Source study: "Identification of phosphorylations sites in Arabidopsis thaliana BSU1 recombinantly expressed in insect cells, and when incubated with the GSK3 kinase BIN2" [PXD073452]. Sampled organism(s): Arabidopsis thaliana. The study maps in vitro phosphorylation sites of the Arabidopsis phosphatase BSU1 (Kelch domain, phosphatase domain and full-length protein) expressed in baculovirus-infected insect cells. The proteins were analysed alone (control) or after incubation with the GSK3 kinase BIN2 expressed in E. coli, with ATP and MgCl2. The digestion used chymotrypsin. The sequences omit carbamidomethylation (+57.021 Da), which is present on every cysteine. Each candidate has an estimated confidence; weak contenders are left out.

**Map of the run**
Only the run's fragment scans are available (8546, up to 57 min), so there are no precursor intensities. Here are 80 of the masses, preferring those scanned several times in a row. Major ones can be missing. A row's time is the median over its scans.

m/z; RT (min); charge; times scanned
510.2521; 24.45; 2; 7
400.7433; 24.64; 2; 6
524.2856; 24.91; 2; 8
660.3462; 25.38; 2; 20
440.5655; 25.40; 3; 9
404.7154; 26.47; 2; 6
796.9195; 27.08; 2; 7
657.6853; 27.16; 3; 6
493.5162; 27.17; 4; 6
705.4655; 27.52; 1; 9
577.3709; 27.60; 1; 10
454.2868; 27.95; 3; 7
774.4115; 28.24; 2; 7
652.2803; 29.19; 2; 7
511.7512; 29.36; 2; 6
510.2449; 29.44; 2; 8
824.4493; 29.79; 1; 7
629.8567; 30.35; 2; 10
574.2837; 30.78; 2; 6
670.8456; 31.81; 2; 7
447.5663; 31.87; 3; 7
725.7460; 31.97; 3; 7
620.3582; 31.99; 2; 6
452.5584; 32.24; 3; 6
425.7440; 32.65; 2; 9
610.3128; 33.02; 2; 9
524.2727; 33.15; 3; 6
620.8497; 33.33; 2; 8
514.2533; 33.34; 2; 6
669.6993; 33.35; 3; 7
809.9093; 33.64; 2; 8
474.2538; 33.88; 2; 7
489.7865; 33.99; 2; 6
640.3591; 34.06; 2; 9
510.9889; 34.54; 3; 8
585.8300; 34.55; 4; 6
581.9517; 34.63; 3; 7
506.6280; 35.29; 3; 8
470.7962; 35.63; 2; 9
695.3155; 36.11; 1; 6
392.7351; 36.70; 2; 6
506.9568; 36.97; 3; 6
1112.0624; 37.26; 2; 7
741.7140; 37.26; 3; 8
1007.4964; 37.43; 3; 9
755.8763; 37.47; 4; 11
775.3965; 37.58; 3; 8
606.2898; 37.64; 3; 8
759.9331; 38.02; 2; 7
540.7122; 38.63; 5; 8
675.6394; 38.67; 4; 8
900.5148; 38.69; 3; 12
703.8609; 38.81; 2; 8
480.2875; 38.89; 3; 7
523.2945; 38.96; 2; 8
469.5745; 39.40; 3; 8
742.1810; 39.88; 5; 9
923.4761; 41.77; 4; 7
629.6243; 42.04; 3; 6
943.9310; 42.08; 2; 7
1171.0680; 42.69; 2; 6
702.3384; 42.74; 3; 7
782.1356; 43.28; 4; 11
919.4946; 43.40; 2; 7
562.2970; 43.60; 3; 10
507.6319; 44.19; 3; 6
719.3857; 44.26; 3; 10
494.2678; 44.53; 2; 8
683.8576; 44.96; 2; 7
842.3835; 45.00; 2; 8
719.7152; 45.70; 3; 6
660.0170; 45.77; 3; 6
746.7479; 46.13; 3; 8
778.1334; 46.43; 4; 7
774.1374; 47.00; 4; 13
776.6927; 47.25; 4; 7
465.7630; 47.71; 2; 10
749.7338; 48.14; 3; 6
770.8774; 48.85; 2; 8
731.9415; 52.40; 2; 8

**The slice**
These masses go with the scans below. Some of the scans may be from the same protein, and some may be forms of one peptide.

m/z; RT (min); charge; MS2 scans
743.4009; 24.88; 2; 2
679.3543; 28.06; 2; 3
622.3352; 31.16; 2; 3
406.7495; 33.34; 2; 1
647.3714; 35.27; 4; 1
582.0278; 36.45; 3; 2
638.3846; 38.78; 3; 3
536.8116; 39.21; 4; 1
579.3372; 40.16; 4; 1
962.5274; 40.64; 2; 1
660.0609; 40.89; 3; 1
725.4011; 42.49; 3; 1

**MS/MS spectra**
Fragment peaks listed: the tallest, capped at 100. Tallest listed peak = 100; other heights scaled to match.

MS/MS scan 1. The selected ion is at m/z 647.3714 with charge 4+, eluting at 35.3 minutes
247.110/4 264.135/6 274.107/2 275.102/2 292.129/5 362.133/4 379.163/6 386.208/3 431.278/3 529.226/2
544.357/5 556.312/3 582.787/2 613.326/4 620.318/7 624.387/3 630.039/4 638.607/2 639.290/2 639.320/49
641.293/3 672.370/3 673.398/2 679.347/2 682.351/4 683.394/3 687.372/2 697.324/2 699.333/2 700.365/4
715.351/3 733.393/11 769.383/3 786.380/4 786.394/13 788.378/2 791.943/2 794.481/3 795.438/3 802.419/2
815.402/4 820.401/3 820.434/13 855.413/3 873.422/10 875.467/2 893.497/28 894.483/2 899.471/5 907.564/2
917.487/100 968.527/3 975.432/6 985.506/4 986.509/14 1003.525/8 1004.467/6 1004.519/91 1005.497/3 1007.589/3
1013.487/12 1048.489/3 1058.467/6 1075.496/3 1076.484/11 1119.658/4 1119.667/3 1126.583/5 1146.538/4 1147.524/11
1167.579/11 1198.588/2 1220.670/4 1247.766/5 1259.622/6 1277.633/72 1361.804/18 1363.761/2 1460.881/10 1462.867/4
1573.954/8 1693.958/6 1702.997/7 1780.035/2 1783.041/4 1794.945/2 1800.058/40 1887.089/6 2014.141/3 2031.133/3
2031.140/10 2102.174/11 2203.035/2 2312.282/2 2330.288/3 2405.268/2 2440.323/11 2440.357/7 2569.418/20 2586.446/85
Plausible peptides:
1. KQEVAGSSPELVNKLIPDHIKRQ [90%]
Identified fragments: y3 = 431.28; y4 = 544.36; y7 = 893.50; y9 = 1119.67; y10 = 1247.77; y10++ = 624.39; y11 = 1361.80; y12 = 1460.88; y13 = 1573.95; y14 = 1703.00; y15 = 1800.06; y16 = 1887.09; y18 = 2031.13; y19 = 2102.17; y21 = 2330.29; b3 = 386.21; b5 = 556.31; b6 = 613.33; b7 = 700.37; b10 = 1013.49; b11 = 1126.58; b16 = 1693.96; b22 = 2440.36; b22++ = 1220.67; y15-NH3 = 1783.04; y18-NH3 = 2014.14; y21-H2O = 2312.28; y22-H2O = 2440.32; b7-H2O = 682.35; b8-H2O = 769.38; a7 = 672.37; parent = 2586.45

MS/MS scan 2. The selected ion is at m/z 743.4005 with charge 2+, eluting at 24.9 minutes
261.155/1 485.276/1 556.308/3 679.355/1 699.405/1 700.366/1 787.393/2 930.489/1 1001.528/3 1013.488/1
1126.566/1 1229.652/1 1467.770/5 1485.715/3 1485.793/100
Against scan 1, this peptide measures about 1100.67 Da lighter. The peaks in common include scan 1's b5, b7, b10 and b11.
Plausible peptides:
1. KQEVAGSSPELVNK [90%]
Identified fragments: y2 = 261.16; y6 = 699.41; y9 = 930.49; y10 = 1001.53; y12 = 1229.65; y13++ = 679.36; b4 = 485.28; b5 = 556.31; b7 = 700.37; b8 = 787.39; b10 = 1013.49; b11 = 1126.57; parent = 1485.79

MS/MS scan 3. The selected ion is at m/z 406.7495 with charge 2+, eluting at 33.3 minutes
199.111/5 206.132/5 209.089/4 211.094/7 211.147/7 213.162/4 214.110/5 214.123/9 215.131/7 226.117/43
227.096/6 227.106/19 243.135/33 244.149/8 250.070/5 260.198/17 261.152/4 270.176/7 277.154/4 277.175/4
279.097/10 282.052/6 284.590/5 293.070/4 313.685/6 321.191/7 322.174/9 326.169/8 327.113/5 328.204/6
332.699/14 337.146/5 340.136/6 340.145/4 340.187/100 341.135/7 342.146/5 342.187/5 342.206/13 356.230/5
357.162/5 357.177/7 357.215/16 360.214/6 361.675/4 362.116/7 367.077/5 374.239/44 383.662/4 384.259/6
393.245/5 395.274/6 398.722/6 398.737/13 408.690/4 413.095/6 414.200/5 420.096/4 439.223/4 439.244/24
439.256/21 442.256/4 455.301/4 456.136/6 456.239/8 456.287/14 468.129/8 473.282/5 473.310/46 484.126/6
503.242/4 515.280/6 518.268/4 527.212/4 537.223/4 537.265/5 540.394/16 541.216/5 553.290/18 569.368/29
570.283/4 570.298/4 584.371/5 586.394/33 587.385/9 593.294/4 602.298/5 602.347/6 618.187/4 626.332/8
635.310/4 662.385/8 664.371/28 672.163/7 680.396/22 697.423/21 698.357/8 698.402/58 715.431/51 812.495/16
Plausible peptides:
1. PELVNKL [99%]
Identified fragments: y2 = 260.20; y3 = 374.24; y4 = 473.31; y5 = 586.39; y6 = 715.43; b2 = 227.11; b3 = 340.19; b4 = 439.26; b5 = 553.29; y3-H2O = 356.23; y3-NH3 = 357.22; y4-H2O = 455.30; y4-NH3 = 456.29; y5-NH3 = 569.37; y6-H2O = 697.42; y6-NH3 = 698.40; b2-H2O = 209.09; b3-H2O = 322.17; b6-NH3 = 664.37; a2 = 199.11; internal LV = 213.16; internal EL = 243.14

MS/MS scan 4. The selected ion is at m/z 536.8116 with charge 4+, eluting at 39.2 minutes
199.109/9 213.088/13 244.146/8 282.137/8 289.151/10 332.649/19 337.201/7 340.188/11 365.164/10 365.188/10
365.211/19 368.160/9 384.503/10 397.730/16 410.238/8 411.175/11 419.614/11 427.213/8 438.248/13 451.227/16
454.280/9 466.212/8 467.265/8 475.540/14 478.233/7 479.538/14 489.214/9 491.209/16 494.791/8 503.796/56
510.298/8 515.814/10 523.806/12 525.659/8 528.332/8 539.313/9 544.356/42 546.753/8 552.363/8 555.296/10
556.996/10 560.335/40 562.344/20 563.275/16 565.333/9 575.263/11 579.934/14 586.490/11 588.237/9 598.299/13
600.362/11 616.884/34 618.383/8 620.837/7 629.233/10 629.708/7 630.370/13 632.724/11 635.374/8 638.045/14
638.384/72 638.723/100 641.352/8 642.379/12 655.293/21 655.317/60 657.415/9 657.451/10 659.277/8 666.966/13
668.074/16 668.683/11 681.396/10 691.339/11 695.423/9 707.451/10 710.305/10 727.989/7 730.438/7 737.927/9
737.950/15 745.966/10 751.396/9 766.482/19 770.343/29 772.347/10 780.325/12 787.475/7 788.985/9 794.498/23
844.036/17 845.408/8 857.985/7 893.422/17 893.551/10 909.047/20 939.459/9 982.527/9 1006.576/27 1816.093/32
Plausible peptides:
1. GSSPELVNKLIPDHIKRQL [99%]
Identified fragments: y4 = 544.36; y5 = 657.45; y6 = 794.50; y8 = 1006.58; y8++ = 503.80; y9++ = 560.34; y10++ = 616.88; y11+++ = 454.28; y12++ = 737.95; y13++ = 787.48; y14++ = 844.04; y15 = 1816.09; y16+++ = 638.38; y8-H2O++ = 494.79; internal PEL = 340.19; internal PELVNK = 681.40; y16+++ 13C = 638.72

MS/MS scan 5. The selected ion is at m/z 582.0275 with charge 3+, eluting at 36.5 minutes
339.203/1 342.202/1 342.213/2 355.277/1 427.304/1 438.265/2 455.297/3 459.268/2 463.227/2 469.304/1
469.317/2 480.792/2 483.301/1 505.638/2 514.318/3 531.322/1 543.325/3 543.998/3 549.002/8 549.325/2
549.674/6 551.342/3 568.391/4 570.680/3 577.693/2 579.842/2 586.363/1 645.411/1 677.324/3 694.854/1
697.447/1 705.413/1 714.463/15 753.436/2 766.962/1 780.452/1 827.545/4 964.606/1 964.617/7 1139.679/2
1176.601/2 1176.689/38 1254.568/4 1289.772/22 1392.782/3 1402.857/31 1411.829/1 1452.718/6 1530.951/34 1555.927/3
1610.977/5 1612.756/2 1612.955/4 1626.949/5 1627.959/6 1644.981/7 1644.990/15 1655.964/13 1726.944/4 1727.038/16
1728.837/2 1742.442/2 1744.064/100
Plausible peptides:
1. VNKLIPDHIKRQLGL [99%]
Identified fragments: y5 = 586.36; y6 = 714.46; y7 = 827.55; y8 = 964.61; y10 = 1176.69; y11 = 1289.77; y12 = 1402.86; y13 = 1530.95; y14 = 1644.99; y14+++ = 549.00; b3 = 342.21; b4 = 455.30; b5 = 568.39; b7 = 780.45; b8++ = 459.27; b10++ = 579.84; b13 = 1555.93; b14 = 1612.96; y6-NH3 = 697.45; y9-H2O++ = 531.32; y14-H2O = 1626.95; y14-NH3 = 1627.96; b4-NH3 = 438.27; a4 = 427.30; parent = 1744.06; internal IPDH = 463.23; internal NKLI = 469.32

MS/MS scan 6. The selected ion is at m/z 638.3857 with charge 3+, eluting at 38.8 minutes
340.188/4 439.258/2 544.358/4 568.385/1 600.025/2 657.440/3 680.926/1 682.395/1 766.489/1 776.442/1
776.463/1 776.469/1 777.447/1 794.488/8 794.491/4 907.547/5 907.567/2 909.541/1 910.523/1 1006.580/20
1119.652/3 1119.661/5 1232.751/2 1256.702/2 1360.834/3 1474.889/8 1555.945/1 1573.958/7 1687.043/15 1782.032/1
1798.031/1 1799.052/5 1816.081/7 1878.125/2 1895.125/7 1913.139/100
Against scan 4, the neutral mass is about 231.08 Da lighter. Shared peaks include scan 4's y4, y5, y6, y8 and y15.
Plausible peptides:
1. PELVNKLIPDHIKRQL [99%]
Identified fragments: y4 = 544.36; y5 = 657.44; y6 = 794.49; y7 = 909.54; y8 = 1006.58; y9 = 1119.66; y10 = 1232.75; y11 = 1360.83; y11++ = 680.93; y12 = 1474.89; y13 = 1573.96; y14 = 1687.04; y15 = 1816.08; b3 = 340.19; b4 = 439.26; b7 = 794.49; b8 = 907.57; b10 = 1119.65; b11 = 1256.70; b15 = 1782.03; y13-H2O = 1555.95; y15-NH3 = 1799.05; b7-H2O = 776.47; b7-NH3 = 777.45; a7 = 766.49; parent = 1913.14

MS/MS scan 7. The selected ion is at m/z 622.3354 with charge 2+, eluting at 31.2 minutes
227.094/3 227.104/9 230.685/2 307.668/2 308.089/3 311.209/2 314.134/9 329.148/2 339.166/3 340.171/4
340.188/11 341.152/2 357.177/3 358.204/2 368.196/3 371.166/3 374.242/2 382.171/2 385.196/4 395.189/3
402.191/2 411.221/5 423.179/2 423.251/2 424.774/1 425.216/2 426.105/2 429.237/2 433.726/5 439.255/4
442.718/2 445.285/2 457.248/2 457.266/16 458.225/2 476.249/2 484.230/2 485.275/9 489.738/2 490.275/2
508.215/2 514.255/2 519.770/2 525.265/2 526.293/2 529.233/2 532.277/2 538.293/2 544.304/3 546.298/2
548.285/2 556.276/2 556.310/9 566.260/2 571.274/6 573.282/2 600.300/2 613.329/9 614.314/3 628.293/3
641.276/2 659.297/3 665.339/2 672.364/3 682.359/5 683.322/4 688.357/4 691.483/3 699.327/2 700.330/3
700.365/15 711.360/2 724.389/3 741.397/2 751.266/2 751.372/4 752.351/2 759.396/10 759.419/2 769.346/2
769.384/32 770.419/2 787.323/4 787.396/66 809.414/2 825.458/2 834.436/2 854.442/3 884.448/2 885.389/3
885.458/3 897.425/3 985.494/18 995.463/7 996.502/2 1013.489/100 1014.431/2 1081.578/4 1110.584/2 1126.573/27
Compared with scan 2, the neutral mass is about 242.13 Da lighter. Shared peaks include that scan's b4, b5, b7, b8, b10 and b11. Moved by the same mass: scan 2's y6 to 457.27 (y4 here), y9 to 688.36 (y7 here), y10 to 759.40 (y8 here).
Plausible peptides:
1. KQEVAGSSPELV [99%]
Identified fragments: y4 = 457.27; y5 = 544.30; y7 = 688.36; y8 = 759.40; b4 = 485.28; b5 = 556.31; b6 = 613.33; b7 = 700.37; b8 = 787.40; b9 = 884.45; b10 = 1013.49; b11 = 1126.57; y4-H2O = 439.26; y5-H2O = 526.29; b3-H2O = 368.20; b5-H2O = 538.29; b7-H2O = 682.36; b8-H2O = 769.38; b8-H2O++ = 385.20; b9-H2O++ = 433.73; a3 = 358.20; a7 = 672.36; a10 = 985.49; internal PE = 227.10; internal SPE = 314.13; internal GSSP = 329.15; internal QEV-H2O = 339.17; internal PEL = 340.19; internal QEV = 357.18

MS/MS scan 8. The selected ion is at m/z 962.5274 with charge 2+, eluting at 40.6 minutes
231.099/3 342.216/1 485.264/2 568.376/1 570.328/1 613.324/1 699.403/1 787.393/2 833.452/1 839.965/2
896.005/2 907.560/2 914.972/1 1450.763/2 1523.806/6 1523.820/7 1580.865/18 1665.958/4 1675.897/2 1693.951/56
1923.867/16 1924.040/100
Compared with scan 1, this peptide measures about 662.42 Da lighter. Shared peaks include scan 1's b6 and b16. Shifted by that mass: scan 1's y11 to 699.40 (y6 here).
Plausible peptides:
1. KQEVAGSSPELVNKLIPD [90%]
Identified fragments: y2 = 231.10; y6 = 699.40; b6 = 613.32; b8 = 787.39; b15 = 1580.87; b16 = 1693.95; b17++ = 896.01; b14-NH3 = 1450.76; a16 = 1665.96; parent = 1924.04; internal VNK = 342.22

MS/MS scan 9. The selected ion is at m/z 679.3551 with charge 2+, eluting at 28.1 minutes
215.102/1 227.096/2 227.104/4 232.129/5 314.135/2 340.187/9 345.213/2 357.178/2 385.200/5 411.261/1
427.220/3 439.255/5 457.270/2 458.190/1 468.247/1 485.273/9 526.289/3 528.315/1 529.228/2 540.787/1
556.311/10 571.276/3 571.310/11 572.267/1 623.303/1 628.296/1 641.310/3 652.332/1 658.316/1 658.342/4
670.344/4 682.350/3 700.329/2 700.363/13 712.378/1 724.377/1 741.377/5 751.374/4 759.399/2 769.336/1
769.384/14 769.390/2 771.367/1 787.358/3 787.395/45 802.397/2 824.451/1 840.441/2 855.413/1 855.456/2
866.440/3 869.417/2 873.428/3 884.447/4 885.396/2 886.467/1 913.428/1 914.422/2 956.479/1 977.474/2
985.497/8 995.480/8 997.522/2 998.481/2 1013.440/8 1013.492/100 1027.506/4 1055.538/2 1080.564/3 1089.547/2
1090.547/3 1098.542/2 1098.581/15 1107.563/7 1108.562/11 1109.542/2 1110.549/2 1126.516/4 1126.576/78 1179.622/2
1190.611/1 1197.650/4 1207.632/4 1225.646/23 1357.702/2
Against scan 7, the neutral mass is about 114.04 Da heavier. Recurring here: that scan's b4, b5, b7, b8, b9, b10 and b11. Moved by the same mass: scan 7's y4 to 571.31 (y5 here), y5 to 658.34 (y6 here), y7 to 802.40 (y8 here), y8 to 873.43 (y9 here).
Plausible peptides:
1. KQEVAGSSPELVN [99%]
Identified fragments: y2 = 232.13; y3 = 345.21; y5 = 571.31; y6 = 658.34; y8 = 802.40; y9 = 873.43; b4 = 485.27; b5 = 556.31; b7 = 700.36; b8 = 787.40; b9 = 884.45; b10 = 1013.49; b11 = 1126.58; b12 = 1225.65; y2-NH3 = 215.10; y6-NH3 = 641.31; b4-NH3 = 468.25; b7-H2O = 682.35; b8-H2O = 769.38; b8-H2O++ = 385.20; b9-H2O = 866.44; b10-H2O = 995.48; b11-H2O = 1108.56; b11-NH3 = 1109.54; b12-H2O = 1207.63; a5 = 528.32; a8 = 759.40; a10 = 985.50; a11 = 1098.58; a12 = 1197.65; parent-H2O++ = 670.34; parent = 1357.70; internal PE = 227.10; internal SPE = 314.14; internal PEL = 340.19; internal QEV = 357.18; internal SPEL = 427.22; internal PELV = 439.26; b11-NH3 13C = 1110.55

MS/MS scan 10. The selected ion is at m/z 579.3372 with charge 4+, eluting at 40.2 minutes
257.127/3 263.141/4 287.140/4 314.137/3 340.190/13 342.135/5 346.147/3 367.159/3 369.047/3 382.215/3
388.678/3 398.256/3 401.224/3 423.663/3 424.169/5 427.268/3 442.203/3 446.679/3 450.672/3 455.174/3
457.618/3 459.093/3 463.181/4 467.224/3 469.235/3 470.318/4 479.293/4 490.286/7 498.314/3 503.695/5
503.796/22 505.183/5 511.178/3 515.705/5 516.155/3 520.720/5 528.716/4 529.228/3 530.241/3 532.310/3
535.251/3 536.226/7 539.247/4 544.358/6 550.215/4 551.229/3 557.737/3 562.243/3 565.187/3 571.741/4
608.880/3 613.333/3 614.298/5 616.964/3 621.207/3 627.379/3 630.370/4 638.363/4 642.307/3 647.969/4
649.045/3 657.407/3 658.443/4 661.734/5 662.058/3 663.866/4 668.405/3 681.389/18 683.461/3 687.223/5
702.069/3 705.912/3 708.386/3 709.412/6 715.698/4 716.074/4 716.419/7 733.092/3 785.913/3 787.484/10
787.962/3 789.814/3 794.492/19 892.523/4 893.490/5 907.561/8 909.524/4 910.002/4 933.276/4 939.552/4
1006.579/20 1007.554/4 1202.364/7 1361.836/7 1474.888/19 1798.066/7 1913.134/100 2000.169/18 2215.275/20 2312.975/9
Compared with scan 4, this peptide measures about 170.10 Da heavier. Shared peaks include scan 4's y4, y6, y8, y8++ and y13++.
Plausible peptides:
1. VAGSSPELVNKLIPDHIKRQL [90%]
Identified fragments: y4 = 544.36; y6 = 794.49; y7 = 909.52; y8 = 1006.58; y8++ = 503.80; y12 = 1474.89; y13++ = 787.48; y16 = 1913.13; y17 = 2000.17; y20 = 2215.28; y15-H2O = 1798.07; internal SPE = 314.14; internal PEL = 340.19; internal PELVNK = 681.39

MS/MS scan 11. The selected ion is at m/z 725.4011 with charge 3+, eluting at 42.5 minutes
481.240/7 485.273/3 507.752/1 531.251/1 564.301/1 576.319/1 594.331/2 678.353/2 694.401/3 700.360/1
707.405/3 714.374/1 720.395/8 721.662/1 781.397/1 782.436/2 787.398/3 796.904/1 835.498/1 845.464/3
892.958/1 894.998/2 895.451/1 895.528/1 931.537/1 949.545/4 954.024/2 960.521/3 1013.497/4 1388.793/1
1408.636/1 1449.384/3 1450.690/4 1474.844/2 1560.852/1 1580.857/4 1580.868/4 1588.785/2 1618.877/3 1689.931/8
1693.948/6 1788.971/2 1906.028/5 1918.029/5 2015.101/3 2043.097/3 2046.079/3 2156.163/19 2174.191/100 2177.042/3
Relative to scan 8, this peptide measures about 250.14 Da heavier. Shared peaks include that scan's b8, b15 and b16. Shifted by that mass: scan 8's y2 to 481.24 (y4 here), y6 to 949.55 (y8 here).
Plausible peptides:
1. KQEVAGSSPELVNKLIPDHI [99%]
Identified fragments: y4 = 481.24; y5 = 594.33; y6 = 707.41; y7 = 835.50; y8 = 949.55; y12++ = 694.40; y13 = 1474.84; y15 = 1618.88; y16 = 1689.93; y16++ = 845.46; y17 = 1788.97; y17++ = 895.00; y18 = 1918.03; y19 = 2046.08; b4 = 485.27; b7 = 700.36; b8 = 787.40; b10 = 1013.50; b15 = 1580.87; b16 = 1693.95; b18 = 1906.03; b19 = 2043.10; y5-H2O = 576.32; y8-H2O = 931.54; b15-NH3++ = 782.44; a19 = 2015.10; parent = 2174.19

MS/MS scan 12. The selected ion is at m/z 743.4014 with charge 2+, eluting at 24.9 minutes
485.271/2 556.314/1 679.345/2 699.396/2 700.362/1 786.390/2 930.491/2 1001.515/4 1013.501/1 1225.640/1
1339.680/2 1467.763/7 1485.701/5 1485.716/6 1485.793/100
Same precursor as scan 2 and at about the same time. Shared peaks include that scan's b4, b5, b7, b10, y6, y9, y10 and y13++.
Plausible peptides:
1. KQEVAGSSPELVNK [90%]
Identified fragments: y6 = 699.40; y9 = 930.49; y10 = 1001.52; y13++ = 679.35; b4 = 485.27; b5 = 556.31; b7 = 700.36; b10 = 1013.50; b12 = 1225.64; b13 = 1339.68; parent = 1485.79

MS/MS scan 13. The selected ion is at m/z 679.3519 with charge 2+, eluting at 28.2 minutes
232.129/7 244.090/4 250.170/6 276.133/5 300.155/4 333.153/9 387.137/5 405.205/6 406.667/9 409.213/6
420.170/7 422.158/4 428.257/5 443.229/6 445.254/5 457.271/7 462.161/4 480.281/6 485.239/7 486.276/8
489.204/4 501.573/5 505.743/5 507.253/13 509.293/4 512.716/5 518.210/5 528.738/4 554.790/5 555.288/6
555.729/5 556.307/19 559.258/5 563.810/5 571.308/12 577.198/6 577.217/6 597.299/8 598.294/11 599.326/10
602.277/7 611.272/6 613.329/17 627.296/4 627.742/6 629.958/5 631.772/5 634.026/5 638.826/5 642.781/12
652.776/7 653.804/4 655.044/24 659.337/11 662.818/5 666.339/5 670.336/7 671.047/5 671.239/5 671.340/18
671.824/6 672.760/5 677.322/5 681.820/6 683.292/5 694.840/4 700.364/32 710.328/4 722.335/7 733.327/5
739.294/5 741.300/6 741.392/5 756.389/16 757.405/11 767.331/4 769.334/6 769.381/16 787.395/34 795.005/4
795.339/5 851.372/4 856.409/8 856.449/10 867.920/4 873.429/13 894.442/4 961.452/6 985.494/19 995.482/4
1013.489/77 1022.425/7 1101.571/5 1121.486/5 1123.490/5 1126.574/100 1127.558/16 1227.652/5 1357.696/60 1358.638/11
Same precursor as scan 9 and at about the same time. Recurring here: that scan's b5, b7, b8, b10, b11, y2, y5 and y9.
Plausible peptides:
1. KQEVAGSSPELVN [99%]
Identified fragments: y2 = 232.13; y5 = 571.31; y9 = 873.43; b5 = 556.31; b6 = 613.33; b7 = 700.36; b8 = 787.40; b10 = 1013.49; b10++ = 507.25; b11 = 1126.57; y9-NH3 = 856.41; b8-H2O = 769.38; b10-H2O = 995.48; b11-H2O++ = 554.79; a10 = 985.49; parent = 1357.70; internal EVA = 300.16; b11-H2O++ 13C = 555.29

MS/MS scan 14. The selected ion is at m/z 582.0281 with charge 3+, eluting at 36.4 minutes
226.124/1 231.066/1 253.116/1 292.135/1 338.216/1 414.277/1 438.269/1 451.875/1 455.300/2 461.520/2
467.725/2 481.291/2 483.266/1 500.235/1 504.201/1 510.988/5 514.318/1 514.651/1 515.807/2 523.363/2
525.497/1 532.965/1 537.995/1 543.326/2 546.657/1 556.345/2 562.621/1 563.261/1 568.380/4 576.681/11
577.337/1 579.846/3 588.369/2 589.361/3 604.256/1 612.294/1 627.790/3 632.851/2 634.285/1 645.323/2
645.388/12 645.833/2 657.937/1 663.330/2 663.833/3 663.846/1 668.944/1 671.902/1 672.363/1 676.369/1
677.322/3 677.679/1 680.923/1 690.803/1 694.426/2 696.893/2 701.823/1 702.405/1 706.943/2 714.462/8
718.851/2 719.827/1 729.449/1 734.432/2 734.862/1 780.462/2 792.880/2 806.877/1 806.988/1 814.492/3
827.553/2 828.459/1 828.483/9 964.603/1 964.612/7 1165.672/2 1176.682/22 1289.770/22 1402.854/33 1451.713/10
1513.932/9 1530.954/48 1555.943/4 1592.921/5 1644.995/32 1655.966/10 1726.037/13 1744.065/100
The same precursor as scan 5 and at about the same time. Shared peaks include that scan's y6, y7, y8, y10, y11, y12, y13 and y14.
Plausible peptides:
1. VNKLIPDHIKRQLGL [99%]
Identified fragments: y6 = 714.46; y7 = 827.55; y7++ = 414.28; y8 = 964.60; y10 = 1176.68; y11 = 1289.77; y11++ = 645.39; y12 = 1402.85; y13 = 1530.95; y13+++ = 510.99; y14 = 1645.00; b4 = 455.30; b5 = 568.38; b7 = 780.46; b9++ = 515.81; b10++ = 579.85; b13 = 1555.94; b14++ = 806.99; y13-NH3 = 1513.93; y14-NH3++ = 814.49; b4-NH3 = 438.27; parent = 1744.07

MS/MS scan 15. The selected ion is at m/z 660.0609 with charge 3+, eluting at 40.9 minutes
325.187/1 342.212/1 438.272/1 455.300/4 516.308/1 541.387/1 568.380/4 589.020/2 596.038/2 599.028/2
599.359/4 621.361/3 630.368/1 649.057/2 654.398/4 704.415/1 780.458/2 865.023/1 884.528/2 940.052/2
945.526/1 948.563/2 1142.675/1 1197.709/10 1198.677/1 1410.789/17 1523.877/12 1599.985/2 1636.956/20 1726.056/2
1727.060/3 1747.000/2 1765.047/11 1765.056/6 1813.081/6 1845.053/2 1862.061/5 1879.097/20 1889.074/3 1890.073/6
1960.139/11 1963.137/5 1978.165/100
Compared with scan 14, the neutral mass is about 234.10 Da heavier. Recurring here: that scan's b4, b5 and b7. Shifted by that mass: that scan's y6 to 948.56 (y8 here), y10 to 1410.79 (y12 here), y11 to 1523.88 (y13 here), y12 to 1636.96 (y14 here), y13 to 1765.05 (y15 here).
Plausible peptides:
1. VNKLIPDHIKRQLGLSF [99%]
Identified fragments: y8 = 948.56; y12 = 1410.79; y13 = 1523.88; y14 = 1636.96; y15 = 1765.05; y15+++ = 589.02; y16 = 1879.10; y16++ = 940.05; b3 = 342.21; b4 = 455.30; b5 = 568.38; b7 = 780.46; b15 = 1726.06; b16 = 1813.08; y16-NH3 = 1862.06; b3-NH3 = 325.19; b4-NH3 = 438.27; parent = 1978.17; b15 13C = 1727.06

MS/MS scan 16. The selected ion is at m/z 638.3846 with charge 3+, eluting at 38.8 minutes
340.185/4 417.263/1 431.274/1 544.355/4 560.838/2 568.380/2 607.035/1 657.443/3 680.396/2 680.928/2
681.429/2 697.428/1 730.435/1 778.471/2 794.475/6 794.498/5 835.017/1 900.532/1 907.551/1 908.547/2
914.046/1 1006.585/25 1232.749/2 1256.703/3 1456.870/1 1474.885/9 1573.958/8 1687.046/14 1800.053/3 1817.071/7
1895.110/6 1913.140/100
Same precursor as scan 6 and at about the same time. Shared peaks include scan 6's y5, y6, y8, y10, y11++, y12, y13 and y14.
Plausible peptides:
1. PELVNKLIPDHIKRQL [99%]
Identified fragments: y4 = 544.36; y5 = 657.44; y6 = 794.50; y8 = 1006.59; y10 = 1232.75; y11++ = 680.93; y12 = 1474.89; y13 = 1573.96; y14 = 1687.05; y15++ = 908.55; b3 = 340.19; b7 = 794.48; b8 = 907.55; b11 = 1256.70; y12-H2O = 1456.87; y13-H2O++ = 778.47; y14-H2O++ = 835.02; parent = 1913.14; y11++ 13C = 681.43

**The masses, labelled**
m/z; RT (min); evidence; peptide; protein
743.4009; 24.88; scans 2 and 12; KQEVAGSSPELVNK; ASK7
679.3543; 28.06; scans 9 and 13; KQEVAGSSPELVN; ASK7
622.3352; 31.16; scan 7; KQEVAGSSPELV; ASK7
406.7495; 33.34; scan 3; PELVNKL; ASK7
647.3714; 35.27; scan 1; KQEVAGSSPELVNKLIPDHIKRQ; ASK7
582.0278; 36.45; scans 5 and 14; VNKLIPDHIKRQLGL; ASK7
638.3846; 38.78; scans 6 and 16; PELVNKLIPDHIKRQL; ASK7
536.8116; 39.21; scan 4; GSSPELVNKLIPDHIKRQL; ASK7
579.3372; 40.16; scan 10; VAGSSPELVNKLIPDHIKRQL; ASK7
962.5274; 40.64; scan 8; KQEVAGSSPELVNKLIPD; ASK7
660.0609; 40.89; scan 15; VNKLIPDHIKRQLGLSF; ASK7
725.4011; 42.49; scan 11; KQEVAGSSPELVNKLIPDHI; ASK7

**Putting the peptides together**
- Scans 1, 2, 3, 4, 5, 6, 7, 8, 9, 10, 11, 12, 13, 14, 15 and 16: 12 peptides of Shaggy-related protein kinase eta (ASK7, Q39011). These scans cover residues 347-374 of its 380 residues.